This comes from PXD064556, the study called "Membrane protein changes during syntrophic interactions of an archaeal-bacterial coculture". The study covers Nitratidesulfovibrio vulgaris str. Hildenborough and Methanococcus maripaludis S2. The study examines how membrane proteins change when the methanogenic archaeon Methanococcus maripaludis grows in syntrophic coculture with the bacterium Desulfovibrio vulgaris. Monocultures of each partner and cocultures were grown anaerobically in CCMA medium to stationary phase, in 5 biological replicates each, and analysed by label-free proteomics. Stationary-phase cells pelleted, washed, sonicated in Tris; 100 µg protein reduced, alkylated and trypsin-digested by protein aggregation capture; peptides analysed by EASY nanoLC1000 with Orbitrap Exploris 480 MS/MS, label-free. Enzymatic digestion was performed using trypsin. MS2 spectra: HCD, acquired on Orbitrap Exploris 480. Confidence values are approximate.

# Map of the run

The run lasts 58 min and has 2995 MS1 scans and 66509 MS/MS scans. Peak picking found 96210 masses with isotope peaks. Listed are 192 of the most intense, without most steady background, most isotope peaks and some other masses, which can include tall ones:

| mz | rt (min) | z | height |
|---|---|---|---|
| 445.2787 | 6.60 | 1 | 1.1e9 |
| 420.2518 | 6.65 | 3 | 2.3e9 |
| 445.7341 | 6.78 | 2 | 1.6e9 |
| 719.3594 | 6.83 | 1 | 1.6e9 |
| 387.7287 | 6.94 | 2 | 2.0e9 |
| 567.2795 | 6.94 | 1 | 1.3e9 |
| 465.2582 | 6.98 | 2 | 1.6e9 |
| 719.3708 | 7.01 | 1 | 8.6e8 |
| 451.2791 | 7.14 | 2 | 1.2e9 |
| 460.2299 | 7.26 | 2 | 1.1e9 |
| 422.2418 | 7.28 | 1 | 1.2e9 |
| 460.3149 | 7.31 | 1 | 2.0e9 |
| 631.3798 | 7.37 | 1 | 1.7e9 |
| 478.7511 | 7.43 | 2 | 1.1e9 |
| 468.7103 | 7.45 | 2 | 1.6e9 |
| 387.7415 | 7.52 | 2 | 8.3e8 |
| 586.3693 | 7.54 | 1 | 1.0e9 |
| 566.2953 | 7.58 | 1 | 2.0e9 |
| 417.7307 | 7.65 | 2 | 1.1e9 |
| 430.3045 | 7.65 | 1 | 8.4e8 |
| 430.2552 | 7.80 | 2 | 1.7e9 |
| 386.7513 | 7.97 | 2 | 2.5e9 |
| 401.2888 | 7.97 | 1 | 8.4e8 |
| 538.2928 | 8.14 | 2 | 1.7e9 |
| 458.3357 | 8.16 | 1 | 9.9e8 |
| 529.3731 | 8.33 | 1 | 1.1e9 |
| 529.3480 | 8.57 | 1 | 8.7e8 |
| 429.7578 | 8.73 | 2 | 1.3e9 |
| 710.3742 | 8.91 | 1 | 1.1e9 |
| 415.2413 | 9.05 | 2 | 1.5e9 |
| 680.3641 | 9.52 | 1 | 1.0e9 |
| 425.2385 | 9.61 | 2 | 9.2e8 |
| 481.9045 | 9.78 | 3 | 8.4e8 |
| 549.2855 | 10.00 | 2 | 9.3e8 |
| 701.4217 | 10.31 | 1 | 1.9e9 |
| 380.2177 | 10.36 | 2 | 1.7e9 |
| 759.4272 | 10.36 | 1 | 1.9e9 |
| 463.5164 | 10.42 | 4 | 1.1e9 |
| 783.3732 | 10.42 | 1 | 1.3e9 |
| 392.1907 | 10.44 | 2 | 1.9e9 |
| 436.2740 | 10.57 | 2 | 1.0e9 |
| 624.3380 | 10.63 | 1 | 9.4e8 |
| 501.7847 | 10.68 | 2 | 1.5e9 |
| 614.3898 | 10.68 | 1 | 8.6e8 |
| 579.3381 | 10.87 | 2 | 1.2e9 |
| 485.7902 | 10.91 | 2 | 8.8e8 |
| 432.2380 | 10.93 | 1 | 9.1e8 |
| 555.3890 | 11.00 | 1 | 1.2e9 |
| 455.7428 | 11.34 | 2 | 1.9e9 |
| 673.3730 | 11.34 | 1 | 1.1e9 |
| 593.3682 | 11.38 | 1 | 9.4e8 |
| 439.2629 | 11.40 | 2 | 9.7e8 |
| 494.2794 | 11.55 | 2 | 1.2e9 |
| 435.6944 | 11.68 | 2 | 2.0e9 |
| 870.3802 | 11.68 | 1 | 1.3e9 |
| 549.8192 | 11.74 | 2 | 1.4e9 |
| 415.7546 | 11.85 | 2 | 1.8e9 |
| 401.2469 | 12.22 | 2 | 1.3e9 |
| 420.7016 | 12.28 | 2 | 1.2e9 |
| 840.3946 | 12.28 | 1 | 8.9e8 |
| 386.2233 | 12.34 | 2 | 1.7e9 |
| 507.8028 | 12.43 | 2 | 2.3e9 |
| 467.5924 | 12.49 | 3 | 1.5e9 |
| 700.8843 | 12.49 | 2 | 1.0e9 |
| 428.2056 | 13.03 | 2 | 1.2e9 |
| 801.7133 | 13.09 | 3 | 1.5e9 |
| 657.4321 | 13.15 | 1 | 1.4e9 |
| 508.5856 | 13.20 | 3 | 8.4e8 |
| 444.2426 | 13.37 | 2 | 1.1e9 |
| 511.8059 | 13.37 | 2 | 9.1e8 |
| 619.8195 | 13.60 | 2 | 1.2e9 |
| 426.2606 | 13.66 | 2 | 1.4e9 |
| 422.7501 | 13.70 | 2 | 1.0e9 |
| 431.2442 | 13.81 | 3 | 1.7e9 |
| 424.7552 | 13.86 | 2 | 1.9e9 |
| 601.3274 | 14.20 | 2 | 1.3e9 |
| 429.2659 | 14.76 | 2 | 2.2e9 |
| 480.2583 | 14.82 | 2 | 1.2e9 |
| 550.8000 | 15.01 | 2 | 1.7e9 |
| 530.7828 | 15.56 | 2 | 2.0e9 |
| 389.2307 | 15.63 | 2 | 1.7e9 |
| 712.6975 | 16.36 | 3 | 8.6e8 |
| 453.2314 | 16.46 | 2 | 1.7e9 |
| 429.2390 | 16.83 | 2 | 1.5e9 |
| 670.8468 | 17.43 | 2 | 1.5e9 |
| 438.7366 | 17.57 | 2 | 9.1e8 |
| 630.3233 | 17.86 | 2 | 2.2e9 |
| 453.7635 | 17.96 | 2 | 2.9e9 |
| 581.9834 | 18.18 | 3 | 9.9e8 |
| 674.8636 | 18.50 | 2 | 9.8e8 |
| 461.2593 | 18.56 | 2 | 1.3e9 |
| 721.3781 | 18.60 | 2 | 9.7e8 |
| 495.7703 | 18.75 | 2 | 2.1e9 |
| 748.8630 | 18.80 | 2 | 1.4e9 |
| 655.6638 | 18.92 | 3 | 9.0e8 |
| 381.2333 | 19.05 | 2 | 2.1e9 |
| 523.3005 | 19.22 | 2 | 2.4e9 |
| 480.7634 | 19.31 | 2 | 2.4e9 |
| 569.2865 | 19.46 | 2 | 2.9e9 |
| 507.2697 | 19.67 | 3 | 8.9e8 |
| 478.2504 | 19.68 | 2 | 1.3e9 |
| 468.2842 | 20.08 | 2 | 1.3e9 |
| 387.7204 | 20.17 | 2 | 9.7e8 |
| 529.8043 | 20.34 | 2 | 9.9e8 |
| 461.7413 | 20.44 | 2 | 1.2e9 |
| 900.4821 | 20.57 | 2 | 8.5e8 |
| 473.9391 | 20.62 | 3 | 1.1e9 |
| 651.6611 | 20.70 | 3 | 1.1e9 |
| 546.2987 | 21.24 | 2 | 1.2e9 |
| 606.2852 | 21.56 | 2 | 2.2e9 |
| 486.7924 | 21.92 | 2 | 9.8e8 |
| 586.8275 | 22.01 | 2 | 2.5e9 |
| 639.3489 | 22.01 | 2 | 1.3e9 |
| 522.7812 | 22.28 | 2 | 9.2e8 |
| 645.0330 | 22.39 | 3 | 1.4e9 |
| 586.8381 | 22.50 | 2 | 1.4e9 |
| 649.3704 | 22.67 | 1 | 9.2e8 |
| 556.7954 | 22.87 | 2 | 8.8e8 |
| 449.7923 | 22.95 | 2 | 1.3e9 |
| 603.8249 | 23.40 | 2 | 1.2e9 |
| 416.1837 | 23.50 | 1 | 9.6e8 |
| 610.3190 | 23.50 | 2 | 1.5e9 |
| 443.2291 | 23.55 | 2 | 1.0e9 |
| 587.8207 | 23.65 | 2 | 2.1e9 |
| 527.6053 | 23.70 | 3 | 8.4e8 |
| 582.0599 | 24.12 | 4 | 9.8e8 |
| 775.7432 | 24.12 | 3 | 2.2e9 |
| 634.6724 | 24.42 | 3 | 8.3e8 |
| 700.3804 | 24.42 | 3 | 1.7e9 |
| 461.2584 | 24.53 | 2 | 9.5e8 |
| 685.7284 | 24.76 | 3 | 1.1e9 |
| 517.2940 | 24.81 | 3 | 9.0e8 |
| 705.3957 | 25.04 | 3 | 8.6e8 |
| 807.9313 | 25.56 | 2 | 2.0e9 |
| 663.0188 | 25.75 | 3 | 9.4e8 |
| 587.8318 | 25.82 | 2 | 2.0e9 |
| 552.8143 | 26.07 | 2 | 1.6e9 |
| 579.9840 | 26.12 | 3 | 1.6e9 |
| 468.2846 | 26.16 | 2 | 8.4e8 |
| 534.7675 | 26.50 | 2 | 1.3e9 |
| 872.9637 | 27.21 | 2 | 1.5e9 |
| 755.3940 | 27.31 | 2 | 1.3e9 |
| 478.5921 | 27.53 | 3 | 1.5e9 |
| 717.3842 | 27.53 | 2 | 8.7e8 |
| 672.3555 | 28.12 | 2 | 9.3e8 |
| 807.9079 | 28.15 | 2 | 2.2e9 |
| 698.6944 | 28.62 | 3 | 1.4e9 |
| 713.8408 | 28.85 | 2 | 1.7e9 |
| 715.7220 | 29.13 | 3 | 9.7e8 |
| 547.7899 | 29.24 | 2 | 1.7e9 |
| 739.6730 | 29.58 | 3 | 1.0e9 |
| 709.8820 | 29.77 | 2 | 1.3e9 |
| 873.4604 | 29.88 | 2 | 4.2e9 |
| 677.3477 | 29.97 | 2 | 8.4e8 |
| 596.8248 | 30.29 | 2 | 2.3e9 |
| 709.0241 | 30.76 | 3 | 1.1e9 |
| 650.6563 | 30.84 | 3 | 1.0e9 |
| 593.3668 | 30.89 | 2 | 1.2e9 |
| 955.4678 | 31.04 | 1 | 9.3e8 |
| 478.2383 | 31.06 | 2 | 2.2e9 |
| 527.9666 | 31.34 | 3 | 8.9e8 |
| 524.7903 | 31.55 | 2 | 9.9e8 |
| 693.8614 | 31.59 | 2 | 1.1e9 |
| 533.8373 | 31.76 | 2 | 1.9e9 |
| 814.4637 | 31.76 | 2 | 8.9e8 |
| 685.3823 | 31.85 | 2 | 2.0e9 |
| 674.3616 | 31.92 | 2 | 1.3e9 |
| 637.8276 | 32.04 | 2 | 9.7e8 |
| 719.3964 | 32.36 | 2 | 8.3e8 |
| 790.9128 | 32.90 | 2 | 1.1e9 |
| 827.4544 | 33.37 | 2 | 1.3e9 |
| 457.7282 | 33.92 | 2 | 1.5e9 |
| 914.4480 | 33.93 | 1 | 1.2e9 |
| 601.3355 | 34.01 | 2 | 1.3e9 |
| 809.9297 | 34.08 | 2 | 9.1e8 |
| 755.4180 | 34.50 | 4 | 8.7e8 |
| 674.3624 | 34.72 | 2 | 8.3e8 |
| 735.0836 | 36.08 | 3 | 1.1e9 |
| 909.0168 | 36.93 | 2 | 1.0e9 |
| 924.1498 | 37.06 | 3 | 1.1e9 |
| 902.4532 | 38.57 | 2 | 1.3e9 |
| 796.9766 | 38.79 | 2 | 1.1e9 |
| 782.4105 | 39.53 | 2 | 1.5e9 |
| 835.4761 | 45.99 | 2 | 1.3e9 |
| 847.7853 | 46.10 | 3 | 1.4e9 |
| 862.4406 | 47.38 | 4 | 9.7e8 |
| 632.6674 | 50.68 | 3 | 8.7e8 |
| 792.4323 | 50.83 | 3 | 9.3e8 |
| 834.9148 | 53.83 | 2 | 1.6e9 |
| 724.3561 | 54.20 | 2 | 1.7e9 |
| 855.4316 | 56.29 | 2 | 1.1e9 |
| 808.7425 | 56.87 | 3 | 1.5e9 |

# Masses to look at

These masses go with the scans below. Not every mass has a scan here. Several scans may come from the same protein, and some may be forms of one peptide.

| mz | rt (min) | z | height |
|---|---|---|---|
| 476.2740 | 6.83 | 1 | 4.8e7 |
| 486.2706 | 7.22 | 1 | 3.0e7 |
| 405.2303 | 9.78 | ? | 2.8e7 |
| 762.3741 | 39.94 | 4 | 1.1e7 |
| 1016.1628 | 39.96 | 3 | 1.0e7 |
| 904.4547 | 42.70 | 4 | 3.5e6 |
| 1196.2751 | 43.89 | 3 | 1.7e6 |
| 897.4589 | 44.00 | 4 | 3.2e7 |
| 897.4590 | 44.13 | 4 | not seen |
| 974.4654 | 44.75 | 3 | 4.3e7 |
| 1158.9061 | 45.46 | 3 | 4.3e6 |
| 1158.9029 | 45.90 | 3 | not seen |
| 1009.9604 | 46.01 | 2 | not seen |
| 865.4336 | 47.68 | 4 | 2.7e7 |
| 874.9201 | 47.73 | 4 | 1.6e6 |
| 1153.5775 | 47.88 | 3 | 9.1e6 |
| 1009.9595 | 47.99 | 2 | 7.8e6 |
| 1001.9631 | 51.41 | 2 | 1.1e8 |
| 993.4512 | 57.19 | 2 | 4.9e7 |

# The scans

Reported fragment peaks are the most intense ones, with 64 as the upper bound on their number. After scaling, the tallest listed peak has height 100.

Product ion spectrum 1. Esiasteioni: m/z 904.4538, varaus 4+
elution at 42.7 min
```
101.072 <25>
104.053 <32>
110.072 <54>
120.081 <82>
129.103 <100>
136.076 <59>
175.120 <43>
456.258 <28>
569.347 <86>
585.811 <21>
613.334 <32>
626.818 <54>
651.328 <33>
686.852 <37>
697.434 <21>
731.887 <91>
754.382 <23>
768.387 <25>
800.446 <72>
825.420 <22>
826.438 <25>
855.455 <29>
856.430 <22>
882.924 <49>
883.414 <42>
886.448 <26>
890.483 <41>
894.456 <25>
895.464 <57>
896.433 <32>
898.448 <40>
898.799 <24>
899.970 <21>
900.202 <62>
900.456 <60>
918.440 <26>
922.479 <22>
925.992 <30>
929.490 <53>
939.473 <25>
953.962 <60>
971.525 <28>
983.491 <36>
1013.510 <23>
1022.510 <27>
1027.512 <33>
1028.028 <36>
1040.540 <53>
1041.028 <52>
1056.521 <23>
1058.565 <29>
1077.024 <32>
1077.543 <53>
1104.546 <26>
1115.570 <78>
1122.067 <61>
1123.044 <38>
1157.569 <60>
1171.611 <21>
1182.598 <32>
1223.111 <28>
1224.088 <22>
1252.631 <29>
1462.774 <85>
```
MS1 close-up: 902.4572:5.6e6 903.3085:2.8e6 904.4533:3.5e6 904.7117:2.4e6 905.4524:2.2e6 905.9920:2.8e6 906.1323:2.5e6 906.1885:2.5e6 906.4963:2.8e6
Leading candidate: RDALLKESEQMAYNDAAFVPLHWEPLSWAAR
How sure: confident
Alternatives: nothing close
Source protein: Oligopeptide/dipeptide ABC transporter, periplasmic oligopeptide/dipeptide-binding protein (DVU_0169, Q72FP4, Nitratidesulfovibrio vulgaris)
Fragment ions:
- 101.072: imm. Q
- 104.053: imm. M
- 110.072: imm. H
- 120.081: imm. F
- 136.076: imm. Y
- 175.120: y1+
- 456.258: b4+
- 569.347: b5+
- 585.811: b10++
- 626.818: y10++
- 651.328: b11++
- 686.852: b12++
- 697.434: b6+
- 731.887: y12++
- 768.387: b13++
- 800.446: y7+
- 825.420: b14++
- 882.924: b15++
- 890.483: y15++
- 899.970: precursor-H2O++++
- 900.202: precursor-NH3++++
- 900.456: precursor-NH3++++ iso1
- 918.440: b16++
- 925.992: y16++
- 929.490: y8+
- 953.962: b17++
- 983.491: y17++
- 1027.512: b18++
- 1040.540: y18++
- 1077.024: b19++
- 1115.570: y9+
- 1122.067: y19++
- 1157.569: y20++
- 1223.111: y21++
- 1252.631: y10+
- 1462.774: y12+

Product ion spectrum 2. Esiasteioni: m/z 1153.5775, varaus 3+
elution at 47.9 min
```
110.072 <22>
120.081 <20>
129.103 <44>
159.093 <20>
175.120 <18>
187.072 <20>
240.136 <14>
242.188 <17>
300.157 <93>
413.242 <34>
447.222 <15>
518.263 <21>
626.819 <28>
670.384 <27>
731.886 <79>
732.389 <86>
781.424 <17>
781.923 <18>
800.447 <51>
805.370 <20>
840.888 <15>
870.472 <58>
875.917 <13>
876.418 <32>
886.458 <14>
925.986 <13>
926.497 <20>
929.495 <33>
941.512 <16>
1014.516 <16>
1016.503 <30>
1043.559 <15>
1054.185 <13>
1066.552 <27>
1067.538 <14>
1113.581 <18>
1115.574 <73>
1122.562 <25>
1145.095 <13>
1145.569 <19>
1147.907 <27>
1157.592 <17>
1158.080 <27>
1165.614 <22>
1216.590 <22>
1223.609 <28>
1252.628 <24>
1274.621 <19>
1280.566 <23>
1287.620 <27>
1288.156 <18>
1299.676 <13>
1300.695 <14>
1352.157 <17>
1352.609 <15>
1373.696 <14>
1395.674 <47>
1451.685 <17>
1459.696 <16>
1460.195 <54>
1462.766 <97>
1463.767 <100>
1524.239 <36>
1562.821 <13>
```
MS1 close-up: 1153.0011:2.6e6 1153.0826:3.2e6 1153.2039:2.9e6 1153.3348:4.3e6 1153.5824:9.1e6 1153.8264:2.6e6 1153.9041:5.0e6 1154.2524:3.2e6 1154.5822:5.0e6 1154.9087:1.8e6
Against scan 1, this peptide measures about 156.08 Da lighter. Shared peaks include scan 1's y8+, y9+, y10+, y10++, y12+, y12++, y16++ and y20++. Shifted by that mass, divided by the ion's charge: scan 1's b17++ to 875.917 (b16++ here).
Leading candidate: DALLKESEQMAYNDAAFVPLHWEPLSWAAR
How sure: confident
Alternatives: nothing close
Source protein: Oligopeptide/dipeptide ABC transporter, periplasmic oligopeptide/dipeptide-binding protein (DVU_0169, Q72FP4, Nitratidesulfovibrio vulgaris)
Fragment ions:
- 110.072: imm. H
- 120.081: imm. F
- 159.093: imm. W
- 175.120: y1+
- 187.072: b2+
- 242.188: internal LK
- 300.157: b3+
- 413.242: b4+
- 626.819: y10++
- 670.384: b6+
- 731.886: y12++
- 732.389: y12++ iso1
- 781.424: y13++
- 781.923: y13++ iso1
- 800.447: y7+
- 875.917: b16++
- 886.458: b8+
- 925.986: y16++
- 929.495: y8+
- 1014.516: b9+
- 1115.574: y9+
- 1145.569: b10+
- 1147.907: precursor-NH3+++
- 1157.592: y20++
- 1216.590: b11+
- 1252.628: y10+
- 1459.696: y25++
- 1460.195: y25++ iso1
- 1462.766: y12+
- 1463.767: y12+ iso1

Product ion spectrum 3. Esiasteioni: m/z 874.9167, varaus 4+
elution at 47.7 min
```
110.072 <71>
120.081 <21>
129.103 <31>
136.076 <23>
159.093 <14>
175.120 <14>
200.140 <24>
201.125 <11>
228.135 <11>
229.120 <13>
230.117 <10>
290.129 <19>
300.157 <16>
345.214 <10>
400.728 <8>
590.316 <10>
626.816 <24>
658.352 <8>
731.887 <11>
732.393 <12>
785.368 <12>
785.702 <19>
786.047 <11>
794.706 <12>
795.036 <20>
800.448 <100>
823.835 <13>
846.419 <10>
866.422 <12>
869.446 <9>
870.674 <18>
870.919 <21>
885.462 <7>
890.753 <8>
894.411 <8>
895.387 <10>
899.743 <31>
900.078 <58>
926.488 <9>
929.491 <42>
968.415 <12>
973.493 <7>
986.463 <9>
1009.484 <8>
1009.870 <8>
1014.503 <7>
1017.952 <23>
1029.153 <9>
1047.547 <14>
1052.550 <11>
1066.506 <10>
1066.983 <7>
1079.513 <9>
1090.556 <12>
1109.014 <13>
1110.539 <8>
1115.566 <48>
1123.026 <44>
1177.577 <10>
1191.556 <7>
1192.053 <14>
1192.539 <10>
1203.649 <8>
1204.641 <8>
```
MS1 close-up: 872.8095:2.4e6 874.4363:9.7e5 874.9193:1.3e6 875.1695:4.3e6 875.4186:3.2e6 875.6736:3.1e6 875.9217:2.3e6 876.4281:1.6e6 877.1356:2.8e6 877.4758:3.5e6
Leading candidate: DALLKESEQMAYNDAAFVPLHWEPLSWAAR and a calcium ion in place of two protons (+37.947 Da), position not fixed by the fragments
How sure: tentative
Alternatives: nothing close
Source protein: Oligopeptide/dipeptide ABC transporter, periplasmic oligopeptide/dipeptide-binding protein (DVU_0169, Q72FP4, Nitratidesulfovibrio vulgaris), if the peptide is right
Fragment ions:
- 110.072: imm. H
- 120.081: imm. F
- 136.076: imm. Y
- 159.093: imm. W
- 175.120: y1+
- 201.125: internal LS
- 300.157: b3+
- 400.728: y7++
- 590.316: y5+
- 626.816: y10++
- 731.887: y12++
- 732.393: y12++ iso1
- 794.706: b21+++
- 795.036: b21+++ iso1
- 800.448: y7+
- 823.835: b14++
- 869.446: b8-NH3+
- 870.674: precursor-NH3++++
- 870.919: precursor-NH3++++ iso1
- 899.743: b23+++
- 900.078: b23+++ iso1
- 929.491: y8+
- 968.415: b17++
- 1014.503: b9+
- 1017.952: b18++
- 1066.506: y27+++
- 1115.566: y9+
- 1123.026: b20++
- 1191.556: b21++
- 1192.053: b21++ iso1

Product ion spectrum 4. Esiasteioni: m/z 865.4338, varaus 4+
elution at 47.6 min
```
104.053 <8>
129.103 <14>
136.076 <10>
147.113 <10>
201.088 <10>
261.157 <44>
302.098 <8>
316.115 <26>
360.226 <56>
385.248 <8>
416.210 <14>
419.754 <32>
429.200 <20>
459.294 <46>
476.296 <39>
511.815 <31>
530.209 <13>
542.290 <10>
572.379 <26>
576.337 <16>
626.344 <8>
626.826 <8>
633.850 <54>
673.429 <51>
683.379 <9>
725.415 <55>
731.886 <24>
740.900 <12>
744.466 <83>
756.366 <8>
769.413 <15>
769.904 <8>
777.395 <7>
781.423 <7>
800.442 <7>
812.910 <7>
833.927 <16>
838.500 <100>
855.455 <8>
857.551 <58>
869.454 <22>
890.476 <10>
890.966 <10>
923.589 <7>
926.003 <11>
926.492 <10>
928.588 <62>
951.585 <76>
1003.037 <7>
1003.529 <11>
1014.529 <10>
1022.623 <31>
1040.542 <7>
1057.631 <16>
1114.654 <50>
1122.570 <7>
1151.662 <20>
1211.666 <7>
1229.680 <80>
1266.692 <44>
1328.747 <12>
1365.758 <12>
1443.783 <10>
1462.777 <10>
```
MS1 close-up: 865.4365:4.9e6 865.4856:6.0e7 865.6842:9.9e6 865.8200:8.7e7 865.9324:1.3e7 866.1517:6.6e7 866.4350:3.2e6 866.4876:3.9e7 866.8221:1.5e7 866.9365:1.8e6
The same neutral mass as scan 2, at another charge and at about the same time. Recurring here: scan 2's b9+, y7+, y10++, y12+, y12++, y13++ and y16++.
Leading candidate: DALLKESEQMAYNDAAFVPLHWEPLSWAAR
How sure: fairly confident
Alternatives: nothing close
Source protein: Oligopeptide/dipeptide ABC transporter, periplasmic oligopeptide/dipeptide-binding protein (DVU_0169, Q72FP4, Nitratidesulfovibrio vulgaris)
Fragment ions:
- 104.053: imm. M
- 136.076: imm. Y
- 626.826: y10++
- 731.886: y12++
- 781.423: y13++
- 800.442: y7+
- 890.476: y15++
- 926.003: y16++
- 1014.529: b9+
- 1040.542: y18++
- 1462.777: y12+
Apparently also in the isolation window: MQRPLVIIAEDVDGEALATLVVNK (3+), giving y1+ 147.113, y2+ 261.157, y3+ 360.226, b3+ 416.210, y6+ 673.429, y7+ 744.466, y8+ 857.551, y9+ 928.588, y11+ 1114.654, y14+ 1443.783

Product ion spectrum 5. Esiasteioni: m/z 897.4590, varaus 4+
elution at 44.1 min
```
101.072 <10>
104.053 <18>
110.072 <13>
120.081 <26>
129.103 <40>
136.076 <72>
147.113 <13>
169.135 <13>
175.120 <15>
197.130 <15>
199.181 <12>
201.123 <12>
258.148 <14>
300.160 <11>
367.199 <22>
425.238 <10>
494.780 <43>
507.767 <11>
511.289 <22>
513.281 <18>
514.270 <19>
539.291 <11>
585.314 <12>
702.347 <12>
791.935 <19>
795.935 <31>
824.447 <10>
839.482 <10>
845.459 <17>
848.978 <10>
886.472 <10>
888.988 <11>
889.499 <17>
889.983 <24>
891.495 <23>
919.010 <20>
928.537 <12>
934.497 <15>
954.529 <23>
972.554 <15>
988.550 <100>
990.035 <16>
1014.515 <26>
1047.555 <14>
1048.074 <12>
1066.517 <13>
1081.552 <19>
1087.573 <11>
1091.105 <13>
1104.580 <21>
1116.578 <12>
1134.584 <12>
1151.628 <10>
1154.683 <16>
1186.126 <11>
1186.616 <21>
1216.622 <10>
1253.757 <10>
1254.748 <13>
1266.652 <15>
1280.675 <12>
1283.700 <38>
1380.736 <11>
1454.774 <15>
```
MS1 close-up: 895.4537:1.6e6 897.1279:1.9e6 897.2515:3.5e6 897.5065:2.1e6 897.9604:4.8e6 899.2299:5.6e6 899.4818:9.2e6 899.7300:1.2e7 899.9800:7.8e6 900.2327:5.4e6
Against scan 2, the neutral mass is about 128.10 Da heavier. The peaks in common include scan 2's b3+, b8+ and b9+. Moved by the same mass, divided by the ion's charge: that scan's y7+ to 928.537 (y8+ here), y10+ to 1380.736 (y11+ here), y12++ to 795.935 (y13++ here), y13++ to 845.459 (y14++ here), y16++ to 990.035 (y17++ here).
Leading candidate: DALLKESEQMAYNDAAFVPLHWEPLSWAARK
How sure: fairly confident
Alternatives: nothing close
Source protein: Oligopeptide/dipeptide ABC transporter, periplasmic oligopeptide/dipeptide-binding protein (DVU_0169, Q72FP4, Nitratidesulfovibrio vulgaris)
Fragment ions:
- 101.072: imm. Q
- 104.053: imm. M
- 110.072: imm. H
- 120.081: imm. F
- 129.103: y1-H2O+
- 136.076: imm. Y
- 147.113: y1+
- 300.160: b3+
- 507.767: b9++
- 795.935: y13++
- 845.459: y14++
- 886.472: b8+
- 919.010: y15++
- 928.537: y8+
- 954.529: y16++
- 990.035: y17++
- 1014.515: b9+
- 1047.555: y18++
- 1104.580: y19++
- 1186.126: y20++
- 1380.736: y11+

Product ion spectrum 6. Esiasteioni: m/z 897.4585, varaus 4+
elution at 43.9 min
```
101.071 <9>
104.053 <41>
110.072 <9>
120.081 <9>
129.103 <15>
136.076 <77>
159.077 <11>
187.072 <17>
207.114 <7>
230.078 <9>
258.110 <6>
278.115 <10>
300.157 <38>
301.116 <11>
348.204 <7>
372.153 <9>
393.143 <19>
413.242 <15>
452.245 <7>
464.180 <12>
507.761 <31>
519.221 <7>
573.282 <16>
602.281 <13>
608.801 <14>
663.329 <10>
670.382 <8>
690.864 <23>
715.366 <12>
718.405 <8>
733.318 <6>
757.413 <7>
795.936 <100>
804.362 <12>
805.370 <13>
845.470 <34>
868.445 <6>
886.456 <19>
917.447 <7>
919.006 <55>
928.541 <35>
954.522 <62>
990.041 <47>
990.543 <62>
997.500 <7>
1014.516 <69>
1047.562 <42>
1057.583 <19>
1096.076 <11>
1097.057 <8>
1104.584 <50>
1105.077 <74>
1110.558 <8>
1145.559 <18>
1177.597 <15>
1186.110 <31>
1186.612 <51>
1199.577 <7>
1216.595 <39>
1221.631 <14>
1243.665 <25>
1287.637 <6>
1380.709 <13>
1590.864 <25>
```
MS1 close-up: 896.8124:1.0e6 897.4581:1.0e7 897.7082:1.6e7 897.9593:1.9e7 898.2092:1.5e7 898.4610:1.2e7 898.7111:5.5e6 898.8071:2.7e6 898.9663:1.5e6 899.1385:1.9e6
The same precursor as scan 5 and at about the same time. Recurring here: that scan's y13++, y14++, y15++, y16++, y17++, y18++, y19++ and y20++.
Leading candidate: DALLKESEQMAYNDAAFVPLHWEPLSWAARK
How sure: confident
Alternatives: nothing close
Source protein: Oligopeptide/dipeptide ABC transporter, periplasmic oligopeptide/dipeptide-binding protein (DVU_0169, Q72FP4, Nitratidesulfovibrio vulgaris)
Fragment ions:
- 101.071: imm. Q
- 104.053: imm. M
- 110.072: imm. H
- 120.081: imm. F
- 129.103: y1-H2O+
- 136.076: imm. Y
- 159.077: a2+
- 187.072: b2+
- 230.078: internal ND
- 258.110: internal EQ
- 278.115: internal YN
- 300.157: b3+
- 301.116: internal NDA
- 348.204: internal PLH
- 372.153: internal NDAA
- 393.143: internal YND
- 413.242: b4+
- 464.180: internal AYND
- 507.761: b9++
- 573.282: b10++
- 608.801: b11++
- 663.329: internal PLHWE
- 670.382: b6+
- 690.864: y11++
- 718.405: y6+
- 757.413: b7+
- 795.936: y13++
- 845.470: y14++
- 868.445: b8-H2O+
- 886.456: b8+
- 919.006: y15++
- 928.541: y8+
- 954.522: y16++
- 990.041: y17++
- 990.543: y17++ iso1
- 1014.516: b9+
- 1047.562: y18++
- 1057.583: y9+
- 1104.584: y19++
- 1105.077: y19++ iso1
- 1145.559: b10+
- 1177.597: y20-NH3++
- 1186.110: y20++
- 1186.612: y20++ iso1
- 1199.577: b11-NH3+
- 1216.595: b11+
- 1221.631: y21++
- 1243.665: y10+
- 1590.864: y13+

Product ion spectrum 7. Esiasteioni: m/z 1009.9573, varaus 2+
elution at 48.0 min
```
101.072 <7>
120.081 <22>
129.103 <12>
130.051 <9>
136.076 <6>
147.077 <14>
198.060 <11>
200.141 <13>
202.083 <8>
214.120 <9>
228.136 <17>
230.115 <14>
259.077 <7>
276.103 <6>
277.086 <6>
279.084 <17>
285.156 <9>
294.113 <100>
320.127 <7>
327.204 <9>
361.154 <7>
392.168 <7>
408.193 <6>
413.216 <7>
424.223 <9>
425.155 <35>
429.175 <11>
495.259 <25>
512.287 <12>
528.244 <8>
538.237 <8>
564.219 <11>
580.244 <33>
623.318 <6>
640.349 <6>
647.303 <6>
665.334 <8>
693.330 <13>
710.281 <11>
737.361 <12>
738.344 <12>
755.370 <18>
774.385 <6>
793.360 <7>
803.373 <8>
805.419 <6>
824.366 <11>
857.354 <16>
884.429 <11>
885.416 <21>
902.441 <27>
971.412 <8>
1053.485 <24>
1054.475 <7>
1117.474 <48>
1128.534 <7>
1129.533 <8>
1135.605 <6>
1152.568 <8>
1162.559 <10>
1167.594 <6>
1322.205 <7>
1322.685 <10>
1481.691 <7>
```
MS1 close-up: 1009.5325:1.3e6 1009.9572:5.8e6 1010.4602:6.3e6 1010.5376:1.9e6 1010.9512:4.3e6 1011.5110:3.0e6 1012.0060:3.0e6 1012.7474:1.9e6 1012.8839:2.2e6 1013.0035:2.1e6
Leading candidate: QVVNAQDFPYFGDLMM(ox)Q
How sure: confident
Alternatives: nothing close
Source protein: Oligopeptide/dipeptide ABC transporter, periplasmic oligopeptide/dipeptide-binding protein (DVU_0169, Q72FP4, Nitratidesulfovibrio vulgaris)
Fragment ions:
- 101.072: a1+
- 120.081: imm. F
- 130.051: y1-NH3+
- 136.076: imm. Y
- 147.077: y1+
- 200.141: a2+
- 214.120: internal VN
- 228.136: b2+
- 230.115: y2-CH4SO+
- 276.103: y2-H2O+
- 277.086: y2-NH3+
- 279.084: internal MM(ox)
- 285.156: internal VNA
- 294.113: y2+
- 320.127: internal FGD
- 327.204: b3+
- 361.154: y3-CH4SO+
- 392.168: internal LMM(ox)
- 408.193: internal FPY
- 413.216: internal VNAQ
- 424.223: b4-NH3+
- 425.155: y3+
- 429.175: internal NAQD
- 495.259: b5-NH3+
- 512.287: b5+
- 538.237: y4+
- 580.244: internal PYFGD
- 623.318: b6-NH3+
- 640.349: b6+
- 693.330: internal PYFGDL
- 737.361: b7-H2O+
- 738.344: b7-NH3+
- 755.370: b7+
- 793.360: y7-CH4SO+
- 857.354: y7+
- 884.429: b8-H2O+
- 885.416: b8-NH3+
- 902.441: b8+
- 1117.474: y9+
- 1162.559: b10+

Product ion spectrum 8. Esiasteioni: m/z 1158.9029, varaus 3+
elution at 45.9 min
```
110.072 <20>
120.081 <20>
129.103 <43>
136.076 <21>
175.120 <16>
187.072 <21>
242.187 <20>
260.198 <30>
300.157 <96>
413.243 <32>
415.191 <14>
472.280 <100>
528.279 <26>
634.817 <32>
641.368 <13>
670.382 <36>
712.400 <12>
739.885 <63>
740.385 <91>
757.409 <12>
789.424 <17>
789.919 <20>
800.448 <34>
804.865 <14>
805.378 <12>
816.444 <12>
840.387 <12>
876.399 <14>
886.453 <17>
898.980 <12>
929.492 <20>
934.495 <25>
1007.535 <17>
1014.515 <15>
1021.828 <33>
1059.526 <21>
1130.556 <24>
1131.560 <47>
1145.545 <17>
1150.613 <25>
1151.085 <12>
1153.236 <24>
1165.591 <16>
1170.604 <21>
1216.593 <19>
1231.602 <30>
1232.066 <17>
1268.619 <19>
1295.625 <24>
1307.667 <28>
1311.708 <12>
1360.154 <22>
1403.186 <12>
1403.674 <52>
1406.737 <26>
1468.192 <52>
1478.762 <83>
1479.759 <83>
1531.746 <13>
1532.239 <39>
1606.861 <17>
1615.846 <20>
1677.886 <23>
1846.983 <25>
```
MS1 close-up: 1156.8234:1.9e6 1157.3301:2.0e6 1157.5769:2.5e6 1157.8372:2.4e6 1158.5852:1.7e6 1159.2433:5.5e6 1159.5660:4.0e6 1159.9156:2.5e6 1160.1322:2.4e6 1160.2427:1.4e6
Relative to scan 2, the neutral mass is about 15.98 Da heavier. The peaks in common include that scan's b6+, b8+, b9+, b10+, b11+, y1+, y7+ and y8+. Moved by the same mass, divided by the ion's charge: that scan's y9+ to 1131.560, y10+ to 1268.619, y10++ to 634.817, y12+ to 1478.762, y12++ to 739.885.
Leading candidate: DALLKESEQMAYNDAAFVPLHW(ox)EPLSWAAR
How sure: confident
Alternatives: nothing close
Source protein: Oligopeptide/dipeptide ABC transporter, periplasmic oligopeptide/dipeptide-binding protein (DVU_0169, Q72FP4, Nitratidesulfovibrio vulgaris)
Fragment ions:
- 110.072: imm. H
- 120.081: imm. F
- 136.076: imm. Y
- 175.120: y1+
- 187.072: b2+
- 242.187: internal LK
- 300.157: b3+
- 413.243: b4+
- 634.817: y10++
- 670.382: b6+
- 739.885: y12++
- 740.385: b7-NH3+
- 757.409: b7+
- 789.424: y13++
- 789.919: y13++ iso1
- 800.448: y7+
- 804.865: b14++
- 840.387: b15++
- 886.453: b8+
- 929.492: y8+
- 1014.515: b9+
- 1131.560: y9+
- 1145.545: b10+
- 1153.236: precursor-NH3+++
- 1165.591: y20++
- 1216.593: b11+
- 1268.619: y10+
- 1403.186: y24++
- 1478.762: y12+
- 1479.759: y12+ iso1
- 1531.746: y26++
- 1532.239: y26++ iso1

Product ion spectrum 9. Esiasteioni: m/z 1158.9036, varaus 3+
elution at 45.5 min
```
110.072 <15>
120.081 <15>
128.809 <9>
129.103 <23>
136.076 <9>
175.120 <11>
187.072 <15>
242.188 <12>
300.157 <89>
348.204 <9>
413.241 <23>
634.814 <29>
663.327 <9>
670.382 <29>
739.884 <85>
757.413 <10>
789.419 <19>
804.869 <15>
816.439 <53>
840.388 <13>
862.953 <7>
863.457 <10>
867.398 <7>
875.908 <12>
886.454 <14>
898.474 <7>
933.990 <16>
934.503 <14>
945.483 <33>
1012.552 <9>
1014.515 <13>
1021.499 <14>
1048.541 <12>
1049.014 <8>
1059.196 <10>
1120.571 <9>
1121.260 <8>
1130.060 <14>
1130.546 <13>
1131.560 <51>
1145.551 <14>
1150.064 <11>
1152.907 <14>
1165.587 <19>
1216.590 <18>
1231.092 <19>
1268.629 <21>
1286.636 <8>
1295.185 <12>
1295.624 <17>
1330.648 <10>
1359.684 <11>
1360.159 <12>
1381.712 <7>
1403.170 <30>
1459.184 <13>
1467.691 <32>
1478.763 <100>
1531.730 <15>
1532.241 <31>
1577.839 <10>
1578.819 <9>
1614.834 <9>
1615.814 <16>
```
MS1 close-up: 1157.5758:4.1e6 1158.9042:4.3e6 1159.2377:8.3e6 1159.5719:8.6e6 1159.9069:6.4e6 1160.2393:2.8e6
The same precursor as scan 8 and at about the same time. A modification may sit on another residue here, which would move the fragments between the two sites. Recurring here: that scan's y10+, y10++, y12+, y12++, y13++, y20++, y24++ and y26++.
Leading candidate: DALLKESEQMAYNDAAFVPLHWEPLSW(ox)AAR
How sure: fairly confident
Alternatives: DALLKESEQMAYNDAAFVPLHWEP(ox)LSWAAR (doubtful)
Source protein: Oligopeptide/dipeptide ABC transporter, periplasmic oligopeptide/dipeptide-binding protein (DVU_0169, Q72FP4, Nitratidesulfovibrio vulgaris)
Fragment ions under the best match:
- 110.072: imm. H
- 120.081: imm. F
- 136.076: imm. Y
- 175.120: y1+
- 187.072: b2+
- 242.188: internal LK
- 300.157: b3+
- 348.204: internal PLH
- 413.241: b4+
- 634.814: y10++
- 663.327: internal PLHWE
- 670.382: b6+
- 739.884: y12++
- 757.413: b7+
- 789.419: y13++
- 804.869: b14++
- 816.439: y7+
- 840.388: b15++
- 862.953: y14++
- 863.457: y14++ iso1
- 867.398: b16-NH3++
- 875.908: b16++
- 886.454: b8+
- 898.474: y15++
- 933.990: y16++
- 945.483: y8+
- 1014.515: b9+
- 1130.060: y19++
- 1131.560: y9+
- 1145.551: b10+
- 1152.907: precursor-H2O+++
- 1165.587: y20++
- 1216.590: b11+
- 1231.092: y21++
- 1268.629: y10+
- 1381.712: y11+
- 1403.170: y24++
- 1459.184: y25-NH3++
- 1467.691: y25++
- 1478.763: y12+
- 1531.730: y26++
- 1532.241: y26++ iso1
- 1577.839: y13+

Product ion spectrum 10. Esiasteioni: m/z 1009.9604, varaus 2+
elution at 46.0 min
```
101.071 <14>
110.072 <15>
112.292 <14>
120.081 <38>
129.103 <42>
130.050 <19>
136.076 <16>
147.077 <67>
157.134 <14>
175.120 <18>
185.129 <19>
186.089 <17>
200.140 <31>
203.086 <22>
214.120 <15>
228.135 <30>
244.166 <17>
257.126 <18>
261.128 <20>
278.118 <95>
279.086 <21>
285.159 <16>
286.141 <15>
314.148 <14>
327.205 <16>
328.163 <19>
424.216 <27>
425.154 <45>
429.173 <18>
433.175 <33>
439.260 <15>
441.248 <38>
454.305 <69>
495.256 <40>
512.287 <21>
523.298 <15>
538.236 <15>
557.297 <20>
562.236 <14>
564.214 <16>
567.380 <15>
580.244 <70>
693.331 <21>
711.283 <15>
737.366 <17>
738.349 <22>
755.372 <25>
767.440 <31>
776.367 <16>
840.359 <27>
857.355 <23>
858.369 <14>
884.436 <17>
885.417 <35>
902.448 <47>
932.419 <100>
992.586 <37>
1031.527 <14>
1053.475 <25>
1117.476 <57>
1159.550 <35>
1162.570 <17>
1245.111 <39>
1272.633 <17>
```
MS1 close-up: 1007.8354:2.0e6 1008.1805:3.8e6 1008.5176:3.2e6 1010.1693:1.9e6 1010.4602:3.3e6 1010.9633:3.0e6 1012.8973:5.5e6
Same precursor as scan 7, but 2 min earlier. A modification may sit on another residue here, which would move the fragments between the two sites. Recurring here: that scan's b5+, b7+, b8+, y1+, y3+, y4+, y7+ and y9+.
Leading candidate: QVVNAQDFPYFGDLM(ox)MQ
How sure: confident
Alternatives: nothing close
Source protein: Oligopeptide/dipeptide ABC transporter, periplasmic oligopeptide/dipeptide-binding protein (DVU_0169, Q72FP4, Nitratidesulfovibrio vulgaris)
Fragment ions:
- 101.071: a1+
- 120.081: imm. F
- 130.050: y1-NH3+
- 136.076: imm. Y
- 147.077: y1+
- 186.089: internal NA
- 200.140: a2+
- 214.120: internal VN
- 228.135: b2+
- 261.128: internal LM(ox)
- 278.118: y2+
- 279.086: internal M(ox)M
- 285.159: internal VNA
- 286.141: internal GDL
- 314.148: internal NAQ
- 327.205: b3+
- 425.154: y3+
- 429.173: internal NAQD
- 433.175: internal GDLM(ox)
- 441.248: b4+
- 495.256: b5-NH3+
- 512.287: b5+
- 538.236: y4+
- 580.244: internal PYFGD
- 693.331: internal PYFGDL
- 737.366: b7-H2O+
- 738.349: b7-NH3+
- 755.372: b7+
- 857.355: y7+
- 884.436: b8-H2O+
- 885.417: b8-NH3+
- 902.448: b8+
- 1053.475: y9-CH4SO+
- 1117.476: y9+

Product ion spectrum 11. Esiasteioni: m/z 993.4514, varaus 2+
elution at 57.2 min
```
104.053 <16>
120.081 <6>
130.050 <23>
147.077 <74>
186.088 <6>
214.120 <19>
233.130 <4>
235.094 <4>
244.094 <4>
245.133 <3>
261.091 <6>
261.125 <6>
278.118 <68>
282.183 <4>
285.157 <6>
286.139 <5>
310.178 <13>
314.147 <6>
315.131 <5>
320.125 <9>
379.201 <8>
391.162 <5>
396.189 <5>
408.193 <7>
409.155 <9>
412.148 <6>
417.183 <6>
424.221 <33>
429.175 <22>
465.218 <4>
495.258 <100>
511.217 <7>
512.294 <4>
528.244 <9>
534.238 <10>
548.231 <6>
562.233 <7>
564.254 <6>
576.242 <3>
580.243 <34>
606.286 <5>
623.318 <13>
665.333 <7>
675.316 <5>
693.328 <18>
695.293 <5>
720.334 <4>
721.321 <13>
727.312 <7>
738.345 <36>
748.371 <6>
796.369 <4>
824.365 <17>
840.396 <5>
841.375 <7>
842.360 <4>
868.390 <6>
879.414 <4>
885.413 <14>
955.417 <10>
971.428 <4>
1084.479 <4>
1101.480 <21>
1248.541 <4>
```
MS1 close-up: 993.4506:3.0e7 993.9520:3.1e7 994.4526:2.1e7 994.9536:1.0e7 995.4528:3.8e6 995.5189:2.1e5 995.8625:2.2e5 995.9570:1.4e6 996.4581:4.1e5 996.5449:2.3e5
Leading candidate: (pyro)-QVVNAQDFPYFGDLMMQ
How sure: confident
Alternatives: nothing close
Source protein: Oligopeptide/dipeptide ABC transporter, periplasmic oligopeptide/dipeptide-binding protein (DVU_0169, Q72FP4, Nitratidesulfovibrio vulgaris)
Fragment ions:
- 104.053: imm. M
- 120.081: imm. F
- 130.050: y1-NH3+
- 147.077: y1+
- 186.088: internal NA
- 214.120: internal VN
- 233.130: internal PY-CO
- 244.094: internal QD
- 245.133: internal LM
- 261.091: y2-NH3+
- 261.125: internal PY
- 278.118: y2+
- 282.183: a3+
- 285.157: internal VNA
- 286.139: internal GDL
- 310.178: b3+
- 314.147: internal NAQ
- 315.131: internal AQD
- 320.125: internal FGD
- 391.162: internal QDF
- 408.193: internal FPY
- 409.155: y3+
- 417.183: internal GDLM
- 424.221: b4+
- 429.175: internal NAQD
- 465.218: internal PYFG
- 495.258: b5+
- 580.243: internal PYFGD
- 606.286: b6-NH3+
- 623.318: b6+
- 693.328: internal PYFGDL
- 720.334: b7-H2O+
- 721.321: b7-NH3+
- 738.345: b7+
- 868.390: b8-NH3+
- 885.413: b8+
- 1101.480: y9+
- 1248.541: y10+

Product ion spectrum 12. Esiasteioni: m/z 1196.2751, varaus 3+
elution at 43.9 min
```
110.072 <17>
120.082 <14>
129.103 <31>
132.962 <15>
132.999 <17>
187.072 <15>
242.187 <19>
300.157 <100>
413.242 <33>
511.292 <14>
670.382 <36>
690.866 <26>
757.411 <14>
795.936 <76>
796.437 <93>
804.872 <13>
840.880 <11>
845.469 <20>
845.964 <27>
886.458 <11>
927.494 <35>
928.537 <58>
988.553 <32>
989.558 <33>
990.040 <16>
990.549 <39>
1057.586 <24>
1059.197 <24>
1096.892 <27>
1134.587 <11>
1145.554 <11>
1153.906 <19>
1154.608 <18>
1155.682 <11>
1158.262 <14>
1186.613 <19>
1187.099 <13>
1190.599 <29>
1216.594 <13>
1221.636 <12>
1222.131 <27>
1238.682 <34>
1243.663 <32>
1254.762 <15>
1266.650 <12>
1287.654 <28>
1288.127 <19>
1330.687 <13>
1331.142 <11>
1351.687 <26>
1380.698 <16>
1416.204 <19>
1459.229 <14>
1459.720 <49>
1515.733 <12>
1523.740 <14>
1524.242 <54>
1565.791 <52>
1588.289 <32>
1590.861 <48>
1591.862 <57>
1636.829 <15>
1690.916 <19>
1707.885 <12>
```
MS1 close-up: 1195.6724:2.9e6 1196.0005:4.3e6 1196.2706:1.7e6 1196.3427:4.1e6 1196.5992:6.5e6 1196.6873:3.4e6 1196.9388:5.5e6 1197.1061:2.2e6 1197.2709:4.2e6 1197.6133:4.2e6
Same neutral mass as scan 6, at another charge and at about the same time. The peaks in common include scan 6's y9+, y10+, y11++, y13+, y13++, y14++, y17++ and y21++.
Leading candidate: DALLKESEQMAYNDAAFVPLHWEPLSWAARK
How sure: confident
Alternatives: nothing close
Source protein: Oligopeptide/dipeptide ABC transporter, periplasmic oligopeptide/dipeptide-binding protein (DVU_0169, Q72FP4, Nitratidesulfovibrio vulgaris)
Fragment ions:
- 110.072: imm. H
- 120.082: imm. F
- 129.103: y1-H2O+
- 187.072: b2+
- 300.157: b3+
- 413.242: b4+
- 670.382: b6+
- 690.866: y11++
- 757.411: b7+
- 795.936: y13++
- 796.437: y13++ iso1
- 804.872: b14++
- 845.469: y14++
- 845.964: y14++ iso1
- 886.458: b8+
- 928.537: y8+
- 990.040: y17++
- 1057.586: y9+
- 1145.554: b10+
- 1190.599: precursor-NH3+++
- 1216.594: b11+
- 1221.636: y21++
- 1222.131: y21++ iso1
- 1243.663: y10+
- 1459.229: y25++
- 1523.740: y26++
- 1590.861: y13+
- 1591.862: y13+ iso1

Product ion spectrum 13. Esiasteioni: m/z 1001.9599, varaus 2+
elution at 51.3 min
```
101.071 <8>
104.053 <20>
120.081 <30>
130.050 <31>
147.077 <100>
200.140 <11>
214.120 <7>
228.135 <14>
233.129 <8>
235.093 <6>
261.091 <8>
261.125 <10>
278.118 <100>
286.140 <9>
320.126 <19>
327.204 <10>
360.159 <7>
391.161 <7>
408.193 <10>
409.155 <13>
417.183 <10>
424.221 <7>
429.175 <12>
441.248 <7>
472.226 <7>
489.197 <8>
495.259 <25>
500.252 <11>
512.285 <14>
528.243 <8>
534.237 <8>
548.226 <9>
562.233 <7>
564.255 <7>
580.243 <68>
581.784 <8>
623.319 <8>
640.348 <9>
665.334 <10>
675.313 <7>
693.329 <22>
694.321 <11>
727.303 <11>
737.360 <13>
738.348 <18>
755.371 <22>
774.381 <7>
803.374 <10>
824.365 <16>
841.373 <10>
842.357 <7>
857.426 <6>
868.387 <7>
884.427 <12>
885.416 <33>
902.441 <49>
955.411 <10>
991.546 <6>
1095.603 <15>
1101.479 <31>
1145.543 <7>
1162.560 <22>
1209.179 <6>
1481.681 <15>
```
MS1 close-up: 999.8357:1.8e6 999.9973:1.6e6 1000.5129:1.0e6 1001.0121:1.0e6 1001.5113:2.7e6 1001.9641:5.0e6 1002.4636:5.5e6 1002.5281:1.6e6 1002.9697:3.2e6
Relative to scan 7, the neutral mass is about 15.99 Da lighter. Recurring here: scan 7's b2+, b3+, b5+, b6+, b7+, b8+, b10+ and y1+. Moved by the same mass: that scan's y2+ to 278.118, y3+ to 409.155, y9+ to 1101.479.
Leading candidate: QVVNAQDFPYFGDLMMQ
How sure: confident
Alternatives: nothing close
Source protein: Oligopeptide/dipeptide ABC transporter, periplasmic oligopeptide/dipeptide-binding protein (DVU_0169, Q72FP4, Nitratidesulfovibrio vulgaris)
Fragment ions:
- 101.071: a1+
- 104.053: imm. M
- 120.081: imm. F
- 130.050: y1-NH3+
- 147.077: y1+
- 200.140: a2+
- 214.120: internal VN
- 228.135: b2+
- 233.129: internal PY-CO
- 261.091: y2-NH3+
- 261.125: internal PY
- 278.118: y2+
- 286.140: internal GDL
- 320.126: internal FGD
- 327.204: b3+
- 360.159: internal DFP
- 391.161: internal QDF
- 408.193: internal FPY
- 409.155: y3+
- 417.183: internal GDLM
- 424.221: b4-NH3+
- 429.175: internal NAQD
- 441.248: b4+
- 495.259: b5-NH3+
- 512.285: b5+
- 580.243: internal PYFGD
- 623.319: b6-NH3+
- 640.348: b6+
- 693.329: internal PYFGDL
- 737.360: b7-H2O+
- 738.348: b7-NH3+
- 755.371: b7+
- 884.427: b8-H2O+
- 885.416: b8-NH3+
- 902.441: b8+
- 1101.479: y9+
- 1162.560: b10+
- 1481.681: b13+

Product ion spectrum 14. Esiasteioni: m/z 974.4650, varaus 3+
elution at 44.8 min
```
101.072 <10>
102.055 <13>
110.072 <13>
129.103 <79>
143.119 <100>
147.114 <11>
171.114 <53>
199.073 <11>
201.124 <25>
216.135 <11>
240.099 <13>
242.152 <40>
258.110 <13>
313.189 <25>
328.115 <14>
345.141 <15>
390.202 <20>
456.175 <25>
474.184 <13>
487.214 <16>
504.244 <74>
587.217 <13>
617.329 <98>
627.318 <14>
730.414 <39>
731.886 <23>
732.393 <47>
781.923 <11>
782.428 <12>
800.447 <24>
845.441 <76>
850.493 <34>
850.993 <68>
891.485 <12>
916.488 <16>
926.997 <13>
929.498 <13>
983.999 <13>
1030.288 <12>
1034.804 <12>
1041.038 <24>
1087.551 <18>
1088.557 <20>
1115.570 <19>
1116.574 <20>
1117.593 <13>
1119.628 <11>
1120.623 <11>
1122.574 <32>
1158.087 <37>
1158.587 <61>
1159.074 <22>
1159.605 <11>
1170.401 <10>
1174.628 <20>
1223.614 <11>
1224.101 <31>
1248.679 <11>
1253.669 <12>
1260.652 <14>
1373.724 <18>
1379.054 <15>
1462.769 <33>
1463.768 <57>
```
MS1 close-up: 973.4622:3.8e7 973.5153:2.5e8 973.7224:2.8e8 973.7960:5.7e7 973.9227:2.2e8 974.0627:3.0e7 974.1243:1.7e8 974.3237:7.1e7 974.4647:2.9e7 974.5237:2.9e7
Leading candidate: ESEQMAYN(deam)DAAFVPLHWEPLSWAAR via the M+2 peak
How sure: fairly confident
Alternatives: ESEQMAYNDAAFVPLHWEPLSWAAR via the M+3 peak (doubtful)
Source protein: Oligopeptide/dipeptide ABC transporter, periplasmic oligopeptide/dipeptide-binding protein (DVU_0169, Q72FP4, Nitratidesulfovibrio vulgaris)
Fragment ions under the best match:
- 101.072: imm. Q
- 102.055: a1+
- 110.072: imm. H
- 199.073: b2-H2O+
- 328.115: b3-H2O+
- 456.175: b4-H2O+
- 474.184: b4+
- 587.217: b5-H2O+
- 731.886: y12++
- 732.393: y12++ iso1
- 782.428: y7-H2O+
- 800.447: y7+
- 929.498: y8+
- 1041.038: y18++
- 1115.570: y9+
- 1116.574: y9+ iso1
- 1122.574: y19++
- 1158.087: y20++
- 1158.587: y20++ iso1
- 1223.614: y21++
- 1462.769: y12+
- 1463.768: y12+ iso1

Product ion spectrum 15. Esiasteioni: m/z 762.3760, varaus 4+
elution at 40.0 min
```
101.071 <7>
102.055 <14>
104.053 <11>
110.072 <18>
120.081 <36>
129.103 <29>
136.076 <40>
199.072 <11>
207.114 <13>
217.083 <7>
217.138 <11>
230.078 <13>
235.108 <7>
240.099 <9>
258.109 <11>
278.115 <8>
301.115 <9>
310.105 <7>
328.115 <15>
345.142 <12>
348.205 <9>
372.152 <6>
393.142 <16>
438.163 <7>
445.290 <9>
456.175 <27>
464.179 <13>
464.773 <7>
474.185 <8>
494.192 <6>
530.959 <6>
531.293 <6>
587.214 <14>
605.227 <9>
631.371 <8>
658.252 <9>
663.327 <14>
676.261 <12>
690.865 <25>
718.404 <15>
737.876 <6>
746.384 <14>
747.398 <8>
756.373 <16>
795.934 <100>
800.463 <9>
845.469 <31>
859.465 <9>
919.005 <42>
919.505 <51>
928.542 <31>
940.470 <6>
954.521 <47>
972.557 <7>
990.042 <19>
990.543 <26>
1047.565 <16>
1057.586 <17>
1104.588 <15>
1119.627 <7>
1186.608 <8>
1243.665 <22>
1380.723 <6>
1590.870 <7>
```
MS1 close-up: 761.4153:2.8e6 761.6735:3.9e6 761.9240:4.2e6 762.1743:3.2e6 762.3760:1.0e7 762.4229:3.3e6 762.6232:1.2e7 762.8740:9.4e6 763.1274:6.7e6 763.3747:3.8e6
Against scan 12, this peptide measures about 540.33 Da lighter. Recurring here: scan 12's y8+, y9+, y10+, y11++, y13+, y13++, y14++ and y17++. Shifted by that mass: scan 12's b7+ to 217.083 (b2+ here), b10+ to 605.227 (b5+ here), b11+ to 676.261 (b6+ here).
Leading candidate: ESEQMAYNDAAFVPLHWEPLSWAARK
How sure: confident
Alternatives: nothing close
Source protein: Oligopeptide/dipeptide ABC transporter, periplasmic oligopeptide/dipeptide-binding protein (DVU_0169, Q72FP4, Nitratidesulfovibrio vulgaris)
Fragment ions:
- 101.071: imm. Q
- 102.055: a1+
- 104.053: imm. M
- 110.072: imm. H
- 120.081: imm. F
- 129.103: y1-H2O+
- 136.076: imm. Y
- 199.072: b2-H2O+
- 217.083: b2+
- 230.078: internal ND
- 240.099: internal EQ-H2O
- 258.109: internal EQ
- 278.115: internal YN
- 301.115: internal NDA
- 328.115: b3-H2O+
- 345.142: internal SEQ
- 348.205: internal PLH
- 372.152: internal NDAA
- 393.142: internal YND
- 445.290: y4+
- 456.175: b4-H2O+
- 464.179: internal AYND
- 464.773: y8++
- 474.185: b4+
- 530.959: y13+++
- 531.293: y13+++ iso1
- 587.214: b5-H2O+
- 605.227: b5+
- 631.371: y5+
- 658.252: b6-H2O+
- 663.327: internal PLHWE
- 676.261: b6+
- 690.865: y11++
- 718.404: y6+
- 795.934: y13++
- 845.469: y14++
- 919.005: y15++
- 919.505: y15++ iso1
- 928.542: y8+
- 954.521: y16++
- 990.042: y17++
- 990.543: y17++ iso1
- 1057.586: y9+
- 1243.665: y10+
- 1380.723: y11+
- 1590.870: y13+
Apparently also in the isolation window: AYGLFLLGQDATVR (2+), giving b2+ 235.108, y7+ 746.384, y8+ 859.465, y9+ 972.557, y10+ 1119.627

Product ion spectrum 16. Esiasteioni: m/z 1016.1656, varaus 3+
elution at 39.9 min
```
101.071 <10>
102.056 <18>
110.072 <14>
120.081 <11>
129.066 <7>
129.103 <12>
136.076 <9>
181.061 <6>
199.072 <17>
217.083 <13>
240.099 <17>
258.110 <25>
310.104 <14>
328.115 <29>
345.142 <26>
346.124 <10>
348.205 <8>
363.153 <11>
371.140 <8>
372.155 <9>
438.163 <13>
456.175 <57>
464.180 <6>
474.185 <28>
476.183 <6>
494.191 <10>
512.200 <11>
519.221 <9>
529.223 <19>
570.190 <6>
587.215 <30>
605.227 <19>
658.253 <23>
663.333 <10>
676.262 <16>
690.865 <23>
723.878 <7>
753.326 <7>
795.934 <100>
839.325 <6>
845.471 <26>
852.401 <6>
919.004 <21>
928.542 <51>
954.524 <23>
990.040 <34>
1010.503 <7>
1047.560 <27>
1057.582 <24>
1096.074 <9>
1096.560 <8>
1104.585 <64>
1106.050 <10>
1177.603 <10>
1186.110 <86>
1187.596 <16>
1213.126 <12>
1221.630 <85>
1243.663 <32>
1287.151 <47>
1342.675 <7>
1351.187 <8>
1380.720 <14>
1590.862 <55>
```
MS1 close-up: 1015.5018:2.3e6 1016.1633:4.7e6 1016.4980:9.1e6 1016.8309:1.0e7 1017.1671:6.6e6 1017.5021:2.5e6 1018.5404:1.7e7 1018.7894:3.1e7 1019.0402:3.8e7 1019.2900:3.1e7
The same neutral mass as scan 15, at another charge and at about the same time. The peaks in common include scan 15's y11+, y11++, y13+, y13++, y14++, y15++, y16++ and y17++.
Leading candidate: ESEQMAYNDAAFVPLHWEPLSWAARK
How sure: confident
Alternatives: nothing close
Source protein: Oligopeptide/dipeptide ABC transporter, periplasmic oligopeptide/dipeptide-binding protein (DVU_0169, Q72FP4, Nitratidesulfovibrio vulgaris)
Fragment ions:
- 101.071: imm. Q
- 102.056: a1+
- 110.072: imm. H
- 120.081: imm. F
- 129.103: y1-H2O+
- 136.076: imm. Y
- 199.072: b2-H2O+
- 217.083: b2+
- 240.099: internal EQ-H2O
- 258.110: internal EQ
- 328.115: b3-H2O+
- 345.142: internal SEQ
- 346.124: b3+
- 348.205: internal PLH
- 372.155: internal NDAA
- 456.175: b4-H2O+
- 464.180: internal AYND
- 474.185: b4+
- 476.183: internal SEQM
- 587.215: b5-H2O+
- 605.227: b5+
- 658.253: b6-H2O+
- 663.333: internal PLHWE
- 676.262: b6+
- 690.865: y11++
- 795.934: y13++
- 839.325: b7+
- 845.471: y14++
- 919.004: y15++
- 928.542: y8+
- 954.524: y16++
- 990.040: y17++
- 1047.560: y18++
- 1057.582: y9+
- 1096.074: y19-NH3++
- 1104.585: y19++
- 1177.603: y20-NH3++
- 1186.110: y20++
- 1213.126: y21-NH3++
- 1221.630: y21++
- 1243.663: y10+
- 1287.151: y22++
- 1342.675: y23-NH3++
- 1351.187: y23++
- 1380.720: y11+
- 1590.862: y13+

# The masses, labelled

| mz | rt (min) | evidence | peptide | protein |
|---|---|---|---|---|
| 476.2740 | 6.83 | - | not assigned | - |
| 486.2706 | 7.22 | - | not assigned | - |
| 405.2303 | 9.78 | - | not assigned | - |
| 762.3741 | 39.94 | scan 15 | ESEQMAYNDAAFVPLHWEPLSWAARK | Oligopeptide/dipeptide ABC transporter, periplasmic oligopeptide/dipeptide-binding protein (Q72FP4) |
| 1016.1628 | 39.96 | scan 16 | ESEQMAYNDAAFVPLHWEPLSWAARK | Oligopeptide/dipeptide ABC transporter, periplasmic oligopeptide/dipeptide-binding protein (Q72FP4) |
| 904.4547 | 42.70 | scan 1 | RDALLKESEQMAYNDAAFVPLHWEPLSWAAR | Oligopeptide/dipeptide ABC transporter, periplasmic oligopeptide/dipeptide-binding protein (Q72FP4) |
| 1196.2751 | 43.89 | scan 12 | DALLKESEQMAYNDAAFVPLHWEPLSWAARK | Oligopeptide/dipeptide ABC transporter, periplasmic oligopeptide/dipeptide-binding protein (Q72FP4) |
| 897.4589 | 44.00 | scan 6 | DALLKESEQMAYNDAAFVPLHWEPLSWAARK | Oligopeptide/dipeptide ABC transporter, periplasmic oligopeptide/dipeptide-binding protein (Q72FP4) |
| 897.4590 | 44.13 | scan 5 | DALLKESEQMAYNDAAFVPLHWEPLSWAARK | Oligopeptide/dipeptide ABC transporter, periplasmic oligopeptide/dipeptide-binding protein (Q72FP4) |
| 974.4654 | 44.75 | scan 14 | ESEQMAYN(deam)DAAFVPLHWEPLSWAAR via the M+2 peak | Oligopeptide/dipeptide ABC transporter, periplasmic oligopeptide/dipeptide-binding protein (Q72FP4) |
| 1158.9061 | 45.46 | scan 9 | DALLKESEQMAYNDAAFVPLHWEPLSW(ox)AAR (site uncertain) | Oligopeptide/dipeptide ABC transporter, periplasmic oligopeptide/dipeptide-binding protein (Q72FP4) |
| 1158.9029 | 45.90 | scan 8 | DALLKESEQMAYNDAAFVPLHW(ox)EPLSWAAR | Oligopeptide/dipeptide ABC transporter, periplasmic oligopeptide/dipeptide-binding protein (Q72FP4) |
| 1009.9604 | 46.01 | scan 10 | QVVNAQDFPYFGDLM(ox)MQ | Oligopeptide/dipeptide ABC transporter, periplasmic oligopeptide/dipeptide-binding protein (Q72FP4) |
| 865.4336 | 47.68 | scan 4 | DALLKESEQMAYNDAAFVPLHWEPLSWAAR | Oligopeptide/dipeptide ABC transporter, periplasmic oligopeptide/dipeptide-binding protein (Q72FP4) |
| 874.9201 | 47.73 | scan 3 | DALLKESEQMAYNDAAFVPLHWEPLSWAAR plus a calcium ion in place of two protons (+37.947 Da), site not determined (only a guess) | Oligopeptide/dipeptide ABC transporter, periplasmic oligopeptide/dipeptide-binding protein (Q72FP4), if the peptide is right |
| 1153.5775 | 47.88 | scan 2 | DALLKESEQMAYNDAAFVPLHWEPLSWAAR | Oligopeptide/dipeptide ABC transporter, periplasmic oligopeptide/dipeptide-binding protein (Q72FP4) |
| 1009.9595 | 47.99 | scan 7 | QVVNAQDFPYFGDLMM(ox)Q | Oligopeptide/dipeptide ABC transporter, periplasmic oligopeptide/dipeptide-binding protein (Q72FP4) |
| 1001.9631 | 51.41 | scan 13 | QVVNAQDFPYFGDLMMQ | Oligopeptide/dipeptide ABC transporter, periplasmic oligopeptide/dipeptide-binding protein (Q72FP4) |
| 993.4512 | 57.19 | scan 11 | (pyro)-QVVNAQDFPYFGDLMMQ | Oligopeptide/dipeptide ABC transporter, periplasmic oligopeptide/dipeptide-binding protein (Q72FP4) |

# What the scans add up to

- Scans 1, 2, 4, 5, 6, 7, 8, 9, 10, 11, 12, 13, 14, 15 and 16: 6 peptides of Oligopeptide/dipeptide ABC transporter, periplasmic oligopeptide/dipeptide-binding protein (DVU_0169, Q72FP4, Nitratidesulfovibrio vulgaris). These scans cover residues 466-497 and 504-520 of its 520 residues. Scan 3 may belong here too.